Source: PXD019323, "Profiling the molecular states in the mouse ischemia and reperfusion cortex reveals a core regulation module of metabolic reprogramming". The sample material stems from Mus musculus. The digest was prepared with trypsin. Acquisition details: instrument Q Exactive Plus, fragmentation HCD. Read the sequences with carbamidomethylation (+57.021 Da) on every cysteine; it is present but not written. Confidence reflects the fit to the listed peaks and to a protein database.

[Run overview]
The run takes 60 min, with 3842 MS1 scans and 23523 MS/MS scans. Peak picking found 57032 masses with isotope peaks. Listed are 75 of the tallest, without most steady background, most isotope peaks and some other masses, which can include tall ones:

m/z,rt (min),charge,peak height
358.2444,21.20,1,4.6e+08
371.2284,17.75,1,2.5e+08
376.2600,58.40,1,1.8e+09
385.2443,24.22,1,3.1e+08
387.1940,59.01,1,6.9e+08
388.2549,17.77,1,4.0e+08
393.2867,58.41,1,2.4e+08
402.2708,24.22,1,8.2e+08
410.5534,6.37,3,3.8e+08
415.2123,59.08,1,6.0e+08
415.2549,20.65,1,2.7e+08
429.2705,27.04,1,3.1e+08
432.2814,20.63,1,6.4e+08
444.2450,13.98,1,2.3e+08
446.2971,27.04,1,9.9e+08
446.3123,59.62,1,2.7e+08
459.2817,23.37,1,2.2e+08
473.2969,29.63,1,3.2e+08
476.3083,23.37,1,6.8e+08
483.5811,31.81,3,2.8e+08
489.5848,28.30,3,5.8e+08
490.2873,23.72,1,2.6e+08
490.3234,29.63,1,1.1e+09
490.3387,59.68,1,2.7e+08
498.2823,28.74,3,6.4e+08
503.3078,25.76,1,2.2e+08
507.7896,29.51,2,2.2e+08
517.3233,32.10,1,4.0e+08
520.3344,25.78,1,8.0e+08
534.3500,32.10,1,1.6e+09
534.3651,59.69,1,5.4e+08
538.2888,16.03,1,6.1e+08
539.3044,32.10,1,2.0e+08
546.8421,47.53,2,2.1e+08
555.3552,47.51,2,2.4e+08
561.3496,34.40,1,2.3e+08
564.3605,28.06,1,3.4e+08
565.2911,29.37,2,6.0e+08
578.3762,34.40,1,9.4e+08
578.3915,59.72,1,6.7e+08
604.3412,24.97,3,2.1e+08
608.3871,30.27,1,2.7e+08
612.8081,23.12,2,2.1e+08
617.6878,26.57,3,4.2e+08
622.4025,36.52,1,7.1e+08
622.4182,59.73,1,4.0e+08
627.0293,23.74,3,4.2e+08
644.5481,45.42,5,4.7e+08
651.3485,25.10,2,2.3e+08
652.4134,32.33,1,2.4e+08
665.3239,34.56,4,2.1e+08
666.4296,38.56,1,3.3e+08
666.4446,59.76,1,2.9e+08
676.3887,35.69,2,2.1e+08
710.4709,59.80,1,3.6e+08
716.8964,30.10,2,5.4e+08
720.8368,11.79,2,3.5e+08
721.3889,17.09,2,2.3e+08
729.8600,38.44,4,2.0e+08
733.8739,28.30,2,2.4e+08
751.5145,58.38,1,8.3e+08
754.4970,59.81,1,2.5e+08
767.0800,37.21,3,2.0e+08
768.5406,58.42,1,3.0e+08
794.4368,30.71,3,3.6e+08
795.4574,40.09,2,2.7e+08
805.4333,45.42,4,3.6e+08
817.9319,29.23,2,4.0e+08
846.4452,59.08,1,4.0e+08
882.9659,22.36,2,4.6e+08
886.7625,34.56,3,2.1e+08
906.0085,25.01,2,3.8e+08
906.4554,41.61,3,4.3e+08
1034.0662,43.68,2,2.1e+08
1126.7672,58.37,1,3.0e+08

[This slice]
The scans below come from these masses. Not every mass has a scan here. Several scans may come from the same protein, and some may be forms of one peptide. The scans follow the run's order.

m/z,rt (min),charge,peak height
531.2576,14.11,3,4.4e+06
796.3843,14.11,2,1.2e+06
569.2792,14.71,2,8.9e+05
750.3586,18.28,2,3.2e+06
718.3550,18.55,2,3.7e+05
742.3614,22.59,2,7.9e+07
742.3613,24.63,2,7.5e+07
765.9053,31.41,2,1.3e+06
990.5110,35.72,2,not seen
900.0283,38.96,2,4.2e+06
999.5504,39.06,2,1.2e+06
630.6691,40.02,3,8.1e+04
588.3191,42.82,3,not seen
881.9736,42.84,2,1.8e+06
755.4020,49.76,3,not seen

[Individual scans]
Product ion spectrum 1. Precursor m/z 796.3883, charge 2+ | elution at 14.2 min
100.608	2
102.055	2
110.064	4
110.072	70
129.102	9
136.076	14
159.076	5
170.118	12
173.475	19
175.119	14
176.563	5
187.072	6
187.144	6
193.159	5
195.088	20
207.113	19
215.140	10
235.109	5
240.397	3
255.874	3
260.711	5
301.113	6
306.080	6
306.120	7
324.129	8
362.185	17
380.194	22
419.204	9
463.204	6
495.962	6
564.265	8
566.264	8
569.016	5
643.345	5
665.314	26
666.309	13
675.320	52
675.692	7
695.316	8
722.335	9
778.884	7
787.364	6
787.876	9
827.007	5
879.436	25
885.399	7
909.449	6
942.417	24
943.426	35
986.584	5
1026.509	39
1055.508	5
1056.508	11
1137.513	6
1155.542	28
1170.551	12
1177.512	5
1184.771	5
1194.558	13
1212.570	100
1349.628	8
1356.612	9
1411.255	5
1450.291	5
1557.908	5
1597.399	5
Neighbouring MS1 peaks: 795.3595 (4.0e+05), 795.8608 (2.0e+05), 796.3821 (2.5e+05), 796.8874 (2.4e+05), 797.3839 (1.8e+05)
Call: ELHGEFK(hib)TTACGR
Match probability: 90%
Annotated peaks: 175.119 y(1); 463.204 y(4); 564.265 y(5); 665.314 y(6); 879.436 y(7); 1026.509 y(8); 1155.542 y(9); 1212.570 y(10); 1349.628 y(11); 675.320 y(11)^2+; 380.194 b(3); 566.264 b(5); 1194.558 y(10)-H2O; 666.309 y(11)-H2O^2+; 362.185 b(3)-H2O; 419.204 b(4)-H2O; 695.316 b(6)-H2O; 909.449 b(7)-H2O; 102.055 a(1); 215.140 a(2); 787.364 p-H2O^2+; 787.876 p-NH3^2+; 159.076 internal-GE-CO; 187.072 internal-GE; 195.088 internal-HG; 306.120 internal-HGE-H2O; 324.129 internal-HGE; 110.072 Imm-H

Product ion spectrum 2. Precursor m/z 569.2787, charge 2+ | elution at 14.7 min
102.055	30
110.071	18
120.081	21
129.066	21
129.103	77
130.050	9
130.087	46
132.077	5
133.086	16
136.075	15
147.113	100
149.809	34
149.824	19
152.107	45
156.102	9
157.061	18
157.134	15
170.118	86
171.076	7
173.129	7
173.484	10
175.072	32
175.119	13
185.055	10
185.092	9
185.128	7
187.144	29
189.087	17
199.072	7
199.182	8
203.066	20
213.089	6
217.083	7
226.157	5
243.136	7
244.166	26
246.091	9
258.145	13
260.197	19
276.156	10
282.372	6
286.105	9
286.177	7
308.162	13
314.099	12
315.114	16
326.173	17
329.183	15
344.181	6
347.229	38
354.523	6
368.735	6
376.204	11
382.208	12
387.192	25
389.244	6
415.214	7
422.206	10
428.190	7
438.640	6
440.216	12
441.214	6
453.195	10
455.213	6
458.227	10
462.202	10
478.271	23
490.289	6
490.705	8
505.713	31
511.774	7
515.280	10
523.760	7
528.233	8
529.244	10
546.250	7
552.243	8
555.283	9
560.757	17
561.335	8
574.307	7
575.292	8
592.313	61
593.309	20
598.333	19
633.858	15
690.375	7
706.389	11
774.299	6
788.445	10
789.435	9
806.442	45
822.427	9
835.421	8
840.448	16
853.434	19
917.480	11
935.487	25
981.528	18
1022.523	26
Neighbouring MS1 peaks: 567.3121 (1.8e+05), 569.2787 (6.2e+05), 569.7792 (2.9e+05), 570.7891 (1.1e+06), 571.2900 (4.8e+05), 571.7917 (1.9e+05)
Call: DSEK(hib)NMSIK
Match probability: 90%
Annotated peaks: 147.113 y(1); 260.197 y(2); 347.229 y(3); 478.271 y(4); 592.313 y(5); 806.442 y(6); 935.487 y(7); 1022.523 y(8); 203.066 b(2); 129.103 y(1)-H2O; 130.087 y(1)-NH3; 574.307 y(5)-H2O; 575.292 y(5)-NH3; 917.480 y(7)-H2O; 185.055 b(2)-H2O; 314.099 b(3)-H2O; 528.233 b(4)-H2O; 774.299 b(6)-NH3; 175.072 a(2); 440.216 internal-EK(hib)N-H2O; 458.227 internal-EK(hib)N; 102.055 Imm-E

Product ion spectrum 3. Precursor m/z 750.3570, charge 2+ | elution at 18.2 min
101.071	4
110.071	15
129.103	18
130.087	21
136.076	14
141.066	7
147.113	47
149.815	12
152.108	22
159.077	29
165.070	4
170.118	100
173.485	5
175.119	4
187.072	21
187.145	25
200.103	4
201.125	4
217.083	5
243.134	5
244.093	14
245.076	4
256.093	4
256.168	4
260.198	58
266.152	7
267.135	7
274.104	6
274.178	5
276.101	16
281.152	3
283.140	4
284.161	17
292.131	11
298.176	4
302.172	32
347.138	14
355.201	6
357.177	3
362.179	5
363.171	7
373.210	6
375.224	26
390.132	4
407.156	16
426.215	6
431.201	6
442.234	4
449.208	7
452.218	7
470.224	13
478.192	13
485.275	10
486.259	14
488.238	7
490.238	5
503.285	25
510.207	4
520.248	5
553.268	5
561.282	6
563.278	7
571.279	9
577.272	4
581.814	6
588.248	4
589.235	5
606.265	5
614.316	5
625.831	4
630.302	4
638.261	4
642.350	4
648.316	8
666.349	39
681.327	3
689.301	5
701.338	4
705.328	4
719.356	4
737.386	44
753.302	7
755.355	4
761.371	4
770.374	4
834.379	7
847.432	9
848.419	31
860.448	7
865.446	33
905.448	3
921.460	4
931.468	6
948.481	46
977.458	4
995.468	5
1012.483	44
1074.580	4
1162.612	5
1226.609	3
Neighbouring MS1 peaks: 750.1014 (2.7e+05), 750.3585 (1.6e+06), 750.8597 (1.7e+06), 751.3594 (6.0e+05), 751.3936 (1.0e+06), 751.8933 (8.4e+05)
Call: DASK(hib)M(ox)QAYQDIK
Match probability: 90%
Annotated peaks: 147.113 y(1); 260.198 y(2); 375.224 y(3); 503.285 y(4); 666.349 y(5); 737.386 y(6); 865.446 y(7); 1012.483 y(8); 1226.609 y(9); 187.072 b(2); 274.104 b(3); 488.238 b(4); 834.379 b(7); 129.103 y(1)-H2O; 130.087 y(1)-NH3; 485.275 y(4)-H2O; 486.259 y(4)-NH3; 847.432 y(7)-H2O; 848.419 y(7)-NH3; 948.481 y(8)-CH4SO; 1162.612 y(9)-CH4SO; 648.316 y(10)-H2O^2+; 256.093 b(3)-H2O; 470.224 b(4)-H2O; 770.374 b(7)-CH4SO; 159.077 a(2); 200.103 internal-QA; 244.093 internal-QD; 274.178 internal-SK(hib)-CO; 276.101 internal-M(ox)Q; 284.161 internal-SK(hib)-H2O; 292.131 internal-YQ; 302.172 internal-SK(hib); 347.138 internal-M(ox)QA; 355.201 internal-ASK(hib)-H2O; 357.177 internal-QDI; 362.179 internal-K(hib)M(ox); 373.210 internal-ASK(hib); 407.156 internal-YQD; 449.208 internal-SK(hib)M(ox); 478.192 internal-AYQD; 490.238 internal-K(hib)M(ox)Q; 510.207 internal-M(ox)QAY; 520.248 internal-ASK(hib)M(ox); 101.071 Imm-Q; 136.076 Imm-Y

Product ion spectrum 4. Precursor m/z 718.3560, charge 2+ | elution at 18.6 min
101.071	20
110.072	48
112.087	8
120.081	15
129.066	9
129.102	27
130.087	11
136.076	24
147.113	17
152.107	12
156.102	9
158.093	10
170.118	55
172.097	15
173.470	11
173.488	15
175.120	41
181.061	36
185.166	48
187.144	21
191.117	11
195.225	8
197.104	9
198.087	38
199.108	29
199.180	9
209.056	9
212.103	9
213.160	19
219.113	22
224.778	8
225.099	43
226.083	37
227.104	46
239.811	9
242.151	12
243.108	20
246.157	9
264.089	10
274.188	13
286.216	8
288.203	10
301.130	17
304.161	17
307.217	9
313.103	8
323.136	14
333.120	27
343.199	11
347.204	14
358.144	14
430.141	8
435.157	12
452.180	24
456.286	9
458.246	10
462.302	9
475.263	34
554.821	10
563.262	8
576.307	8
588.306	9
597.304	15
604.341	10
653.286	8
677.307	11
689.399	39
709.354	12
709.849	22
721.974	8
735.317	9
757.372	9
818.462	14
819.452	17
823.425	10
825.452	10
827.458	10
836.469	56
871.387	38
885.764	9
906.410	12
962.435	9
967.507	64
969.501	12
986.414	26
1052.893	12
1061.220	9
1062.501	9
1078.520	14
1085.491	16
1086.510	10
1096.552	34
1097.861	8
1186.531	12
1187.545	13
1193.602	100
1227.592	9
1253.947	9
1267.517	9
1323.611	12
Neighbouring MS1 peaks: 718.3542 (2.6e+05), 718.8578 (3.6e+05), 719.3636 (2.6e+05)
Call: QNPEMFK(hib)QTAR
Match probability: 90%
Annotated peaks: 175.120 y(1); 246.157 y(2); 347.204 y(3); 475.263 y(4); 689.399 y(5); 836.469 y(6); 967.507 y(7); 1096.552 y(8); 1193.602 y(9); 597.304 y(9)^2+; 243.108 b(2); 158.093 y(1)-NH3; 818.462 y(6)-H2O; 819.452 y(6)-NH3; 1078.520 y(8)-H2O; 588.306 y(9)-H2O^2+; 225.099 b(2)-H2O; 226.083 b(2)-NH3; 323.136 b(3)-NH3; 452.180 b(4)-NH3; 101.071 a(1); 709.354 p-H2O^2+; 709.849 p-NH3^2+; 358.144 internal-PEM; 112.087 Imm-R-NH3; 120.081 Imm-F

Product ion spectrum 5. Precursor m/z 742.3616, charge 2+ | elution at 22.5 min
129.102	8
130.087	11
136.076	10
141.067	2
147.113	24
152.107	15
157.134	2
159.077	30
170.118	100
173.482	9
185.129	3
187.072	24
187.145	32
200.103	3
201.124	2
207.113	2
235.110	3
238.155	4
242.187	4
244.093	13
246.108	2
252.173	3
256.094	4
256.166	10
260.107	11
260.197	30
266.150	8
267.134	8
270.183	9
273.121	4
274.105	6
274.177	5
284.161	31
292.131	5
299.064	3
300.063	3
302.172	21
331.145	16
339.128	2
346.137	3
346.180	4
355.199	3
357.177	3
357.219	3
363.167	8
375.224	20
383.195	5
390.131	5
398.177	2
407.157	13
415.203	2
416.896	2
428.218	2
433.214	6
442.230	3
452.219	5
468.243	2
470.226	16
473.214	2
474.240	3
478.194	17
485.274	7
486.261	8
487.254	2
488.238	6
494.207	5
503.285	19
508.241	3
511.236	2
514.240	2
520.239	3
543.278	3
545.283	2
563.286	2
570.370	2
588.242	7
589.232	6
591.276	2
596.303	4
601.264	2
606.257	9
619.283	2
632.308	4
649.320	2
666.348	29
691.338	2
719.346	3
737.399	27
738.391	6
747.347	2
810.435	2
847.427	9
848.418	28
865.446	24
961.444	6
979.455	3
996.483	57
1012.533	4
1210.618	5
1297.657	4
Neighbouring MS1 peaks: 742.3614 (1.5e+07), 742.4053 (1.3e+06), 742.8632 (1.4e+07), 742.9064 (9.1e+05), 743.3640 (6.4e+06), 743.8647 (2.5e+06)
Relative to scan 3, the neutral mass is about 15.99 Da lighter. Shared peaks include that scan's b(3), b(4), y(1), y(2), y(3), y(4), y(5) and y(7). Shifted by that mass: that scan's y(8) to 996.483, y(9) to 1210.618.
Call: DASK(hib)MQAYQDIK
Match probability: 90%
Annotated peaks: 147.113 y(1); 260.197 y(2); 375.224 y(3); 503.285 y(4); 666.348 y(5); 865.446 y(7); 996.483 y(8); 1210.618 y(9); 1297.657 y(10); 649.320 y(10)^2+; 187.072 b(2); 274.105 b(3); 488.238 b(4); 619.283 b(5); 747.347 b(6); 129.102 y(1)-H2O; 130.087 y(1)-NH3; 242.187 y(2)-H2O; 357.219 y(3)-H2O; 485.274 y(4)-H2O; 486.261 y(4)-NH3; 847.427 y(7)-H2O; 848.418 y(7)-NH3; 979.455 y(8)-NH3; 256.094 b(3)-H2O; 470.226 b(4)-H2O; 601.264 b(5)-H2O; 159.077 a(2); 246.108 a(3); 719.346 a(6); 200.103 internal-QA; 207.113 internal-AY-CO; 235.110 internal-AY; 244.093 internal-QD; 260.107 internal-MQ; 274.177 internal-SK(hib)-CO; 284.161 internal-SK(hib)-H2O; 292.131 internal-YQ; 302.172 internal-SK(hib); 331.145 internal-MQA; 346.180 internal-K(hib)M; 357.177 internal-QDI; 363.167 internal-QAY; 407.157 internal-YQD; 415.203 internal-SK(hib)M-H2O; 433.214 internal-SK(hib)M; 474.240 internal-K(hib)MQ; 478.194 internal-AYQD; 494.207 internal-MQAY; 520.239 internal-YQDI; 136.076 Imm-Y

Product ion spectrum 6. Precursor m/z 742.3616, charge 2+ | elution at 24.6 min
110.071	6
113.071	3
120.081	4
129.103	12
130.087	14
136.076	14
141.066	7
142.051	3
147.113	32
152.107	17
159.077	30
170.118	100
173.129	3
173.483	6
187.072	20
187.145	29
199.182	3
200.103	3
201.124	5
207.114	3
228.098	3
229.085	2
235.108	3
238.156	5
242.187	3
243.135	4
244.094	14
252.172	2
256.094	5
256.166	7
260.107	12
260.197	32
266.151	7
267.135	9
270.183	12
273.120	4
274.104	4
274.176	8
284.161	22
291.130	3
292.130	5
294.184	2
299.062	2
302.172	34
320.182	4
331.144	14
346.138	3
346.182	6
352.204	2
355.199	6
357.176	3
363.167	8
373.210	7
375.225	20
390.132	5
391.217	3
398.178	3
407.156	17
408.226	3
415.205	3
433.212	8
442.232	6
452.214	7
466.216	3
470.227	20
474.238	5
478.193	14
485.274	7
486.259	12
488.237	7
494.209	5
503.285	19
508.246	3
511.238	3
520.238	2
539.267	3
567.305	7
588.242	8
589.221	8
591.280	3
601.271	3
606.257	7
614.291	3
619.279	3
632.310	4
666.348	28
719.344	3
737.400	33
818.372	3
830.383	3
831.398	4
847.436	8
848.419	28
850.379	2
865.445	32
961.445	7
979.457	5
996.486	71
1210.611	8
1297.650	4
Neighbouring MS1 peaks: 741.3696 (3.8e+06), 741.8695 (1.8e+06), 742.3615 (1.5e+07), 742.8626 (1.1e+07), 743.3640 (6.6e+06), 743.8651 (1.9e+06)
The same precursor as scan 5, but 2 min later. The peaks in common include that scan's y(2), y(3), y(4), y(5), y(7), y(8), y(9) and y(10).
Call: DASK(hib)MQAYQDIK
Match probability: 90%
Annotated peaks: 147.113 y(1); 260.197 y(2); 375.225 y(3); 503.285 y(4); 666.348 y(5); 865.445 y(7); 996.486 y(8); 1210.611 y(9); 1297.650 y(10); 187.072 b(2); 274.104 b(3); 488.237 b(4); 619.279 b(5); 818.372 b(7); 129.103 y(1)-H2O; 130.087 y(1)-NH3; 242.187 y(2)-H2O; 485.274 y(4)-H2O; 486.259 y(4)-NH3; 847.436 y(7)-H2O; 848.419 y(7)-NH3; 979.457 y(8)-NH3; 256.094 b(3)-H2O; 470.227 b(4)-H2O; 601.271 b(5)-H2O; 159.077 a(2); 591.280 a(5); 200.103 internal-QA; 207.114 internal-AY-CO; 235.108 internal-AY; 244.094 internal-QD; 260.107 internal-MQ; 274.176 internal-SK(hib)-CO; 284.161 internal-SK(hib)-H2O; 292.130 internal-YQ; 302.172 internal-SK(hib); 331.144 internal-MQA; 346.182 internal-K(hib)M; 355.199 internal-ASK(hib)-H2O; 357.176 internal-QDI; 363.167 internal-QAY; 373.210 internal-ASK(hib); 407.156 internal-YQD; 415.205 internal-SK(hib)M-H2O; 433.212 internal-SK(hib)M; 474.238 internal-K(hib)MQ; 478.193 internal-AYQD; 494.209 internal-MQAY; 520.238 internal-YQDI; 136.076 Imm-Y

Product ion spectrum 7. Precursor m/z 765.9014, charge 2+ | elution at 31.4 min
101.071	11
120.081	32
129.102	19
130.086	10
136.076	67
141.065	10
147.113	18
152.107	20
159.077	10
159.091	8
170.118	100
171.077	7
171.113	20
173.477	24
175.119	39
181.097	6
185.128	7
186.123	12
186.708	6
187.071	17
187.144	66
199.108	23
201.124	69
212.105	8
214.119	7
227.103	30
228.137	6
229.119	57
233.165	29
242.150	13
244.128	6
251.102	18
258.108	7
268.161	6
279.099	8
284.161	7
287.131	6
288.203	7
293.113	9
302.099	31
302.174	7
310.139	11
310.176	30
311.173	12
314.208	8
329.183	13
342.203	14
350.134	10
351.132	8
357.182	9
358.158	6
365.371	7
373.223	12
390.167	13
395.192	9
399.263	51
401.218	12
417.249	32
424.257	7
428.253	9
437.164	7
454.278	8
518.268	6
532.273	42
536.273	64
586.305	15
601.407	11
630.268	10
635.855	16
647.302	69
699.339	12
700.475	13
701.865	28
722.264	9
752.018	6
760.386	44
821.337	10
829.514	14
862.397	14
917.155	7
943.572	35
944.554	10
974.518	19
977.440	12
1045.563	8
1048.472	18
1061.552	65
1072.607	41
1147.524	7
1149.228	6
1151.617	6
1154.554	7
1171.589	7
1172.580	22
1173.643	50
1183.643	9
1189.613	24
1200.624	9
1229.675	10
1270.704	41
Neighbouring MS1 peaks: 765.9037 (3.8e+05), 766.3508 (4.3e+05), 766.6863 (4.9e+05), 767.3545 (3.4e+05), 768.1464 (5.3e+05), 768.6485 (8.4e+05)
Call: DLLQSK(hib)IDDLER
Match probability: 90%
Annotated peaks: 175.119 y(1); 417.249 y(3); 532.273 y(4); 647.302 y(5); 760.386 y(6); 974.518 y(7); 1061.552 y(8); 1189.613 y(9); 229.119 b(2); 342.203 b(3); 630.268 y(5)-NH3; 1171.589 y(9)-H2O; 1172.580 y(9)-NH3; 586.305 y(9)-H2O^2+; 201.124 a(2); 314.208 a(3); 311.173 internal-LQS-H2O; 329.183 internal-LQS; 101.071 Imm-Q

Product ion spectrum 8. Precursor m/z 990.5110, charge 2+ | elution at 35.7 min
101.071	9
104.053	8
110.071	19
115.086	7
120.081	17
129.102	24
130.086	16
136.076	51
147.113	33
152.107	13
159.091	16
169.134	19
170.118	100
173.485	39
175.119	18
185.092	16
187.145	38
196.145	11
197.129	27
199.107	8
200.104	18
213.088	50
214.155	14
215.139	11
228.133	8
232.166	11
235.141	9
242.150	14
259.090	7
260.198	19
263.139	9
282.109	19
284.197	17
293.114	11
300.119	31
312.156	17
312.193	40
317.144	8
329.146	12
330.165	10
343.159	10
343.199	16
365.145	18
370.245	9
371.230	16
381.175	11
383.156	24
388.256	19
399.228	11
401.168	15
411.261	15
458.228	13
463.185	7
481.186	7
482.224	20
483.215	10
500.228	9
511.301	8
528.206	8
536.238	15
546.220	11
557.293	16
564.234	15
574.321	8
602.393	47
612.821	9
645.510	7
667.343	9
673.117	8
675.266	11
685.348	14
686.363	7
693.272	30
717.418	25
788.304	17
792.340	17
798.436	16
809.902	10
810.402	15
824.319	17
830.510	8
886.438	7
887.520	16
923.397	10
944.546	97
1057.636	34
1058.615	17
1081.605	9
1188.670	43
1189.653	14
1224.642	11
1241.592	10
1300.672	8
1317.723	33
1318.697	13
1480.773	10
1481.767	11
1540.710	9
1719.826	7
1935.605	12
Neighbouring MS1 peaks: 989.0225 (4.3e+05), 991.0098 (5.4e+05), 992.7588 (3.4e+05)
Call: VPDSTYEMIGGLDK(hib)QIK
Match probability: 90%
Annotated peaks: 147.113 y(1); 260.198 y(2); 388.256 y(3); 602.393 y(4); 717.418 y(5); 830.510 y(6); 887.520 y(7); 944.546 y(8); 1057.636 y(9); 1188.670 y(10); 1317.723 y(11); 1480.773 y(12); 197.129 b(2); 312.156 b(3); 500.228 b(5); 792.340 b(7); 923.397 b(8); 129.102 y(1)-H2O; 130.086 y(1)-NH3; 370.245 y(3)-H2O; 371.230 y(3)-NH3; 1300.672 y(11)-NH3; 381.175 b(4)-H2O; 482.224 b(5)-H2O; 169.134 a(2); 228.133 internal-IGG; 282.109 internal-PDS-H2O; 300.119 internal-PDS; 401.168 internal-PDST; 458.228 internal-DK(hib)Q; 564.234 internal-PDSTY; 693.272 internal-PDSTYE; 101.071 Imm-Q; 104.053 Imm-M; 136.076 Imm-Y; 1481.767 y(12) 13C

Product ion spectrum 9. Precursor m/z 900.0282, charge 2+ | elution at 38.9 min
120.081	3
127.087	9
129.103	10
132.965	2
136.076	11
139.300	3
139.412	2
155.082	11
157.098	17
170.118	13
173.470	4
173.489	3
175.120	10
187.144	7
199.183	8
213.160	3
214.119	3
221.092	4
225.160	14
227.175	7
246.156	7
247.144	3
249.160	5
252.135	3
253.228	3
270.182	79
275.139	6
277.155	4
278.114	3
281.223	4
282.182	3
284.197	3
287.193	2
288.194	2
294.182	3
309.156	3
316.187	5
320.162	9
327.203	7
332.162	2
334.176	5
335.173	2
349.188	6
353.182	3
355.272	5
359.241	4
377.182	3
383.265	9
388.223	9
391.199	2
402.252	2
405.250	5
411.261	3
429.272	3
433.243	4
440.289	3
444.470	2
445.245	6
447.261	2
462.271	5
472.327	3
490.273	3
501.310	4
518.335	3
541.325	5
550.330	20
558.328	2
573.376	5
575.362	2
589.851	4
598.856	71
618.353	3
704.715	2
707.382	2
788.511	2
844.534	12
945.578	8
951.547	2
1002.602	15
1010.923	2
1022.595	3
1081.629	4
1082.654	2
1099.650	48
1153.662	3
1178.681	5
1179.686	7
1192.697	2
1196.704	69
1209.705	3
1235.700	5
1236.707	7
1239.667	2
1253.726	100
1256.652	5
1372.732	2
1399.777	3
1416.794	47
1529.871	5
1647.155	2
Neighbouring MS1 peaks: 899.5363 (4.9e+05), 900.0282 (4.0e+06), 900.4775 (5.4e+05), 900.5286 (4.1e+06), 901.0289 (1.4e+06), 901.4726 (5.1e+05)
Call: GVLLYGPPGTGK(hib)TLLAR
Match probability: 90%
Annotated peaks: 175.120 y(1); 246.156 y(2); 359.241 y(3); 472.327 y(4); 573.376 y(5); 844.534 y(7); 945.578 y(8); 1002.602 y(9); 1099.650 y(10); 550.330 y(10)^2+; 1196.704 y(11); 598.856 y(11)^2+; 1253.726 y(12); 1416.794 y(13); 1529.871 y(14); 157.098 b(2); 270.182 b(3); 383.265 b(4); 1081.629 y(10)-H2O; 541.325 y(10)-H2O^2+; 1178.681 y(11)-H2O; 1179.686 y(11)-NH3; 589.851 y(11)-H2O^2+; 1236.707 y(12)-NH3; 1399.777 y(13)-NH3; 129.103 a(2); 355.272 a(4); 127.087 internal-GP-CO; 155.082 internal-GP; 199.183 internal-LL-CO; 213.160 internal-VL; 221.092 internal-YG; 227.175 internal-LL; 249.160 internal-LY-CO; 252.135 internal-GPP; 277.155 internal-LY; 288.194 internal-K(hib)T-CO; 309.156 internal-GPPG; 316.187 internal-K(hib)T; 334.176 internal-LYG; 353.182 internal-PPGT; 411.261 internal-K(hib)TL-H2O; 429.272 internal-K(hib)TL; 447.261 internal-LLYG; 136.076 Imm-Y

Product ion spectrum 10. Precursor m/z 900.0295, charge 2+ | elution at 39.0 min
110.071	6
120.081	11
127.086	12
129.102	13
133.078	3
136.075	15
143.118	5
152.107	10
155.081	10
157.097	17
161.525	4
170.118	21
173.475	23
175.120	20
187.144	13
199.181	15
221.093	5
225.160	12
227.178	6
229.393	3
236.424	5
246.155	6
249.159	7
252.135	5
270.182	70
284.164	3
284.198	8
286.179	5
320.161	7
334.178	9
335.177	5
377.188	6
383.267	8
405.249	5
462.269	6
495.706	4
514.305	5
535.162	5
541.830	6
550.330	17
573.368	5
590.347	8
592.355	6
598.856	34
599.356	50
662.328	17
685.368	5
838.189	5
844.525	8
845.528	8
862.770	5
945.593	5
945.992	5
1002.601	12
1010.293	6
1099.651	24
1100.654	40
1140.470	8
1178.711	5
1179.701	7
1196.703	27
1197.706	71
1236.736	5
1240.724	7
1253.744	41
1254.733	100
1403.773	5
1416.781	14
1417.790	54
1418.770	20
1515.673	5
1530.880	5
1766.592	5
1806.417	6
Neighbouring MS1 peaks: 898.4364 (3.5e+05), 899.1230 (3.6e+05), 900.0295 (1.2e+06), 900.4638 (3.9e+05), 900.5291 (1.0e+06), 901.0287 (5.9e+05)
Same precursor as scan 9 and at about the same time. The peaks in common include that scan's y(7), y(9), y(10), y(10)^2+, y(11), y(11)^2+, y(12) and y(13).
Call: GVLLYGPPGTGK(hib)TLLAR
Match probability: 90%
Annotated peaks: 175.120 y(1); 246.155 y(2); 573.368 y(5); 844.525 y(7); 1002.601 y(9); 1099.651 y(10); 550.330 y(10)^2+; 1196.703 y(11); 598.856 y(11)^2+; 1253.744 y(12); 1416.781 y(13); 157.097 b(2); 270.182 b(3); 383.267 b(4); 1178.711 y(11)-H2O; 590.347 y(11)-NH3^2+; 129.102 a(2); 252.135 internal-GPP; 334.178 internal-LYG; 136.075 Imm-Y; 599.356 y(11)^2+ 13C; 845.528 y(7) 13C

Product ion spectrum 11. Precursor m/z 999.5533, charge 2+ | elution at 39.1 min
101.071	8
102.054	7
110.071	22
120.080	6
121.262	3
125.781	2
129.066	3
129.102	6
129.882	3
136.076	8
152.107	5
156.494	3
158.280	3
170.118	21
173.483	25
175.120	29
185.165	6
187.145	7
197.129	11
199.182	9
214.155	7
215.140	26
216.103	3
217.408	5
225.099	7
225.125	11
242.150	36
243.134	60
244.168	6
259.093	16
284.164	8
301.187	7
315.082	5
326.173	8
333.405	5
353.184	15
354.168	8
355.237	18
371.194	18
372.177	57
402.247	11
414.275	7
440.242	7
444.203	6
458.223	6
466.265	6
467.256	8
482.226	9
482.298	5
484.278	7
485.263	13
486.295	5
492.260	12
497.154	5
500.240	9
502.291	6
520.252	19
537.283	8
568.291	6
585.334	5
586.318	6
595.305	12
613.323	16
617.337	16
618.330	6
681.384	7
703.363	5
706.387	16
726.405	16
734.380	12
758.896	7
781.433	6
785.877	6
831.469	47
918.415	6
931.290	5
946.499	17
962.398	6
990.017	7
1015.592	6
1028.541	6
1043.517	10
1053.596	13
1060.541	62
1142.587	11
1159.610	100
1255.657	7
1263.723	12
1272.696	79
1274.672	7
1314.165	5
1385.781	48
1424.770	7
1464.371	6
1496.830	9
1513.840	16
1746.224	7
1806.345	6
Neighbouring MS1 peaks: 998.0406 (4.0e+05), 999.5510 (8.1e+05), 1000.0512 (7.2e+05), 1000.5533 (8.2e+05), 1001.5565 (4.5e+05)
Call: IEELQLIVNDK(hib)SQNLR
Match probability: 90%
Annotated peaks: 175.120 y(1); 402.247 y(3); 617.337 y(5); 831.469 y(6); 946.499 y(7); 1060.541 y(8); 1159.610 y(9); 1272.696 y(10); 1385.781 y(11); 1513.840 y(12); 243.134 b(2); 372.177 b(3); 485.263 b(4); 613.323 b(5); 726.405 b(6); 1043.517 y(8)-NH3; 1142.587 y(9)-NH3; 1255.657 y(10)-NH3; 225.125 b(2)-H2O; 354.168 b(3)-H2O; 467.256 b(4)-H2O; 595.305 b(5)-H2O; 215.140 a(2); 214.155 internal-LQ-CO; 242.150 internal-LQ; 259.093 internal-EE; 353.184 internal-ELQ-H2O; 355.237 internal-LQL; 371.194 internal-ELQ; 484.278 internal-ELQL; 500.240 internal-EELQ; 101.071 Imm-Q; 102.054 Imm-E

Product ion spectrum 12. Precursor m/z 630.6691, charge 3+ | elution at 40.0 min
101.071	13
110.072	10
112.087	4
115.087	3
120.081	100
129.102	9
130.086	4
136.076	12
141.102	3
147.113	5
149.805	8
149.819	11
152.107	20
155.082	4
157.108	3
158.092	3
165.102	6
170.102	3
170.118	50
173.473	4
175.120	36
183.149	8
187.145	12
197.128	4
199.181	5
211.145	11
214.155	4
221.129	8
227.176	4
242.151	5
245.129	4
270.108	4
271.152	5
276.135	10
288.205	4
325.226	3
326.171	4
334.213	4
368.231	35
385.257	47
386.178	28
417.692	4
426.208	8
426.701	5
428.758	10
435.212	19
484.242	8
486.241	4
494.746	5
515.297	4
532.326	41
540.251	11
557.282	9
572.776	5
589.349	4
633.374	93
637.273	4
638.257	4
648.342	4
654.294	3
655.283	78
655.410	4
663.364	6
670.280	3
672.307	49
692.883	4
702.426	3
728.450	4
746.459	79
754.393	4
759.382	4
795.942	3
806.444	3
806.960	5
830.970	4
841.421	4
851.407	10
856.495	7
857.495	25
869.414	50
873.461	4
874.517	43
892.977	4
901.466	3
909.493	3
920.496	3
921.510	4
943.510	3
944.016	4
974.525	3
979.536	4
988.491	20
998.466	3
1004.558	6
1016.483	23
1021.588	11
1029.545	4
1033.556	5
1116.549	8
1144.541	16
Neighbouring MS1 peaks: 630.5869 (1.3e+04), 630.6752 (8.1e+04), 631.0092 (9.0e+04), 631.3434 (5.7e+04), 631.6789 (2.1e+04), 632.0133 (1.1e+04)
Call: DNRPGDK(hib)FQLTFPLR
Match probability: 90%
Annotated peaks: 175.120 y(1); 288.205 y(2); 385.257 y(3); 532.326 y(4); 633.374 y(5); 746.459 y(6); 874.517 y(7); 1021.588 y(8); 830.970 y(13)^2+; 386.178 b(3); 540.251 b(5); 655.283 b(6); 869.414 b(7); 435.212 b(7)^2+; 1016.483 b(8); 1144.541 b(9); 572.776 b(9)^2+; 157.108 y(1)-H2O; 158.092 y(1)-NH3; 368.231 y(3)-NH3; 515.297 y(4)-NH3; 728.450 y(6)-H2O; 857.495 y(7)-NH3; 428.758 y(7)-H2O^2+; 1004.558 y(8)-NH3; 637.273 b(6)-H2O; 638.257 b(6)-NH3; 851.407 b(7)-H2O; 426.208 b(7)-H2O^2+; 426.701 b(7)-NH3^2+; 998.466 b(8)-H2O; 841.421 a(7); 988.491 a(8); 1116.549 a(9); 155.082 internal-PG; 183.149 internal-PL-CO; 211.145 internal-PL; 214.155 internal-QL-CO; 242.151 internal-QL; 245.129 internal-FP; 270.108 internal-PGD; 271.152 internal-NR; 276.135 internal-FQ; 484.242 internal-PGDK(hib); 101.071 Imm-Q; 112.087 Imm-R-NH3; 120.081 Imm-F

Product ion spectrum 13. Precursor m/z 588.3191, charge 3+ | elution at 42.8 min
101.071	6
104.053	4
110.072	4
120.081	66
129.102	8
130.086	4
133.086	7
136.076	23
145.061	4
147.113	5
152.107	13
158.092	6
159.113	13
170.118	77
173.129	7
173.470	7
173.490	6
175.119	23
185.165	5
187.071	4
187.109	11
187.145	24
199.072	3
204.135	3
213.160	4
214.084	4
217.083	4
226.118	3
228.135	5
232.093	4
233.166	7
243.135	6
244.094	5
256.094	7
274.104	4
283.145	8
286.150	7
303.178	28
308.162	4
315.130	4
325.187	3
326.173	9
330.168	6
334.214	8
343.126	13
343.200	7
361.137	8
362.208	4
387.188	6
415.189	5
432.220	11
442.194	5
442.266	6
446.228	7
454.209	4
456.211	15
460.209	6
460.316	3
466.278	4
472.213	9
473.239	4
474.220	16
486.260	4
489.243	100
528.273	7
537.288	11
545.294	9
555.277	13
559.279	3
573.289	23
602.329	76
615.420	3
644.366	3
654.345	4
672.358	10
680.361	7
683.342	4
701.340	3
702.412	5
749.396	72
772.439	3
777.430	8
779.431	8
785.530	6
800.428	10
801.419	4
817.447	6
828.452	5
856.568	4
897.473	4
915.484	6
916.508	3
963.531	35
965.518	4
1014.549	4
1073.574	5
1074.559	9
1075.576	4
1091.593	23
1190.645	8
Call: VSGSELVQK(hib)FIGEGAR
Match probability: 90%
Annotated peaks: 175.119 y(1); 303.178 y(3); 432.220 y(4); 489.243 y(5); 602.329 y(6); 749.396 y(7); 963.531 y(8); 1091.593 y(9); 1190.645 y(10); 187.109 b(2); 460.209 b(5); 573.289 b(6); 672.358 b(7); 800.428 b(8); 1014.549 b(9); 158.092 y(1)-NH3; 286.150 y(3)-NH3; 415.189 y(4)-NH3; 472.213 y(5)-NH3; 1073.574 y(9)-H2O; 1074.559 y(9)-NH3; 537.288 y(9)-H2O^2+; 226.118 b(3)-H2O; 442.194 b(5)-H2O; 555.277 b(6)-H2O; 654.345 b(7)-H2O; 159.113 a(2); 545.294 a(6); 644.366 a(7); 145.061 internal-SG; 185.165 internal-LV-CO; 187.071 internal-GE; 199.072 internal-SE-H2O; 213.160 internal-LV; 214.084 internal-SGS-H2O; 217.083 internal-SE; 228.135 internal-VQ; 232.093 internal-SGS; 243.135 internal-EL; 244.094 internal-GEG; 256.094 internal-GSE-H2O; 274.104 internal-GSE; 315.130 internal-GEGA; 330.168 internal-SEL; 334.214 internal-K(hib)F-CO; 343.200 internal-QK(hib); 361.137 internal-SGSE; 362.208 internal-K(hib)F; 387.188 internal-GSEL; 442.266 internal-VQK(hib); 101.071 Imm-Q; 120.081 Imm-F

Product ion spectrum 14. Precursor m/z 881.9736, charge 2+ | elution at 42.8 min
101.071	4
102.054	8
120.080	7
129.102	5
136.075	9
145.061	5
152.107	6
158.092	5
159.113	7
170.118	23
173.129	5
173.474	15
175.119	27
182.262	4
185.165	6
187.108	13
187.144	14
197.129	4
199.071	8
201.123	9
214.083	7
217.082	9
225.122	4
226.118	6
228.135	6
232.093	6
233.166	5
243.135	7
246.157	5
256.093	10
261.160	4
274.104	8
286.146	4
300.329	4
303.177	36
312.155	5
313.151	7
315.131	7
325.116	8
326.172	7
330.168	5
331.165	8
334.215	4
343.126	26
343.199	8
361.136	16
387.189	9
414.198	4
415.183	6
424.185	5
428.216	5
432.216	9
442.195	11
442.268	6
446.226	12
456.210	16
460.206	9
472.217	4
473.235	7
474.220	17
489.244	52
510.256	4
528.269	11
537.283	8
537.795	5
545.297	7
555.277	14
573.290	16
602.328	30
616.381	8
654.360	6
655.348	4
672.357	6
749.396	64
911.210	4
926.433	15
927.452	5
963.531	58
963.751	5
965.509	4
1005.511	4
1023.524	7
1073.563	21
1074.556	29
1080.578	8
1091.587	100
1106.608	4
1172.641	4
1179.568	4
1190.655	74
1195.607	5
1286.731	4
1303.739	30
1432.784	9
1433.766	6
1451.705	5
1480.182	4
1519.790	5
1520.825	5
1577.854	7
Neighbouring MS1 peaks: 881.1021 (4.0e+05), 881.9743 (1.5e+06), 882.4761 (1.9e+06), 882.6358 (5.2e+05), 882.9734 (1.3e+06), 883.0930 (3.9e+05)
The same neutral mass as scan 13, at another charge and at about the same time. Shared peaks include that scan's y(3), y(4), y(5), y(6), y(7), y(8), y(9) and y(10).
Call: VSGSELVQK(hib)FIGEGAR
Match probability: 90%
Annotated peaks: 175.119 y(1); 246.157 y(2); 303.177 y(3); 432.216 y(4); 489.244 y(5); 602.328 y(6); 749.396 y(7); 963.531 y(8); 1091.587 y(9); 1190.655 y(10); 1303.739 y(11); 1432.784 y(12); 187.108 b(2); 331.165 b(4); 460.206 b(5); 573.290 b(6); 672.357 b(7); 158.092 y(1)-NH3; 472.217 y(5)-NH3; 1073.563 y(9)-H2O; 1074.556 y(9)-NH3; 1172.641 y(10)-H2O; 226.118 b(3)-H2O; 313.151 b(4)-H2O; 442.195 b(5)-H2O; 555.277 b(6)-H2O; 159.113 a(2); 545.297 a(6); 145.061 internal-SG; 199.071 internal-SE-H2O; 214.083 internal-SGS-H2O; 217.082 internal-SE; 225.122 internal-EL-H2O; 228.135 internal-VQ; 232.093 internal-SGS; 233.166 internal-FI-CO; 243.135 internal-EL; 256.093 internal-GSE-H2O; 261.160 internal-FI; 274.104 internal-GSE; 312.155 internal-SEL-H2O; 315.131 internal-GEGA; 330.168 internal-SEL; 343.199 internal-QK(hib); 361.136 internal-SGSE; 387.189 internal-GSEL; 442.268 internal-VQK(hib); 101.071 Imm-Q; 102.054 Imm-E; 120.080 Imm-F

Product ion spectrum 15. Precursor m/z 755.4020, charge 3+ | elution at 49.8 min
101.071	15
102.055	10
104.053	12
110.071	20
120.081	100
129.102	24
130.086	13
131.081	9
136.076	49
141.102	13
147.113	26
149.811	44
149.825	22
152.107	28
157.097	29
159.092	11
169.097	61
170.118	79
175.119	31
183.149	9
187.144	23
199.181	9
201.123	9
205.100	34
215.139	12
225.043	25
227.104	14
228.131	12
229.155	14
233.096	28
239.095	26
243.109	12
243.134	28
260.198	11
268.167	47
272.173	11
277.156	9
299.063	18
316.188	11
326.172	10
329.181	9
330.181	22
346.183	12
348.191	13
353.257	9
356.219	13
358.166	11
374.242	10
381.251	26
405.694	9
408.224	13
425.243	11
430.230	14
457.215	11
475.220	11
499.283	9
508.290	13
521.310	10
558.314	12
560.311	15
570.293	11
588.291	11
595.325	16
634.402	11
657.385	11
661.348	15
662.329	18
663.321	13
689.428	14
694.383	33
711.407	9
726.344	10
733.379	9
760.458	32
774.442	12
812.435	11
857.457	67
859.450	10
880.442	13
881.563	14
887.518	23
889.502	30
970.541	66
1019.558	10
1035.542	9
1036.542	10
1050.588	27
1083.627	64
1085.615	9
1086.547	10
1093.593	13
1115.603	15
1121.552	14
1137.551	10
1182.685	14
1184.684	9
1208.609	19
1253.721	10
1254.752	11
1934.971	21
Call: TMLELLNQLDGFEATK(hib)NIK
Match probability: 85%
Annotated peaks: 147.113 y(1); 260.198 y(2); 374.242 y(3); 689.428 y(5); 760.458 y(6); 889.502 y(7); 1093.593 y(9); 1208.609 y(10); 661.348 y(11)^2+; 233.096 b(2); 346.183 b(3); 475.220 b(4); 129.102 y(1)-H2O; 130.086 y(1)-NH3; 1019.558 y(8)-NH3; 457.215 b(4)-H2O; 570.293 b(5)-H2O; 205.100 a(2); 356.219 internal-LEL; 430.230 internal-TK(hib)N; 101.071 Imm-Q; 102.055 Imm-E; 104.053 Imm-M; 120.081 Imm-F

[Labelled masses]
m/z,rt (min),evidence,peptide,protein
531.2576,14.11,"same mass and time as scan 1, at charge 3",ELHGEFK(hib)TTACGR,Gpm6b
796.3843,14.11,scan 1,ELHGEFK(hib)TTACGR,Gpm6b
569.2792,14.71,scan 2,DSEK(hib)NMSIK,Psmc5
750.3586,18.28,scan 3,DASK(hib)M(ox)QAYQDIK,Gpm6b
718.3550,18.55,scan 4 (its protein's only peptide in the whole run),QNPEMFK(hib)QTAR,Ube2k (rests on one peptide)
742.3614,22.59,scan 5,DASK(hib)MQAYQDIK,Gpm6b
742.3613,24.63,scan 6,DASK(hib)MQAYQDIK,Gpm6b
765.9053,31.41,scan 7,DLLQSK(hib)IDDLER,Nptx1
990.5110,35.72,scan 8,VPDSTYEMIGGLDK(hib)QIK,Psmc5
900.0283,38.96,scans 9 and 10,GVLLYGPPGTGK(hib)TLLAR,Psmc5
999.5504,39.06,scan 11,IEELQLIVNDK(hib)SQNLR,Psmc5
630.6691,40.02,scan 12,DNRPGDK(hib)FQLTFPLR,Nptx1
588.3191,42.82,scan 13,VSGSELVQK(hib)FIGEGAR,Psmc5
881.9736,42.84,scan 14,VSGSELVQK(hib)FIGEGAR,Psmc5
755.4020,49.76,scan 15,TMLELLNQLDGFEATK(hib)NIK,Psmc5

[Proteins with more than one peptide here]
- Scans 1, 3, 5 and 6: 2 peptides of Neuronal membrane glycoprotein M6-b (Gpm6b, P35803). These scans cover residues 158-170 and 295-306 of its 328 residues.
- Scans 2, 8, 9, 10, 11, 13, 14 and 15: 6 peptides of 26S proteasome regulatory subunit 8 (Psmc5, P62196). These scans cover residues 28-43, 143-159, 185-201, 214-229, 272-290 and 394-402 of its 406 residues.
- Scans 7 and 12: 2 peptides of Neuronal pentraxin-1 (Nptx1, Q62443). These scans cover residues 164-175 and 221-235 of its 432 residues.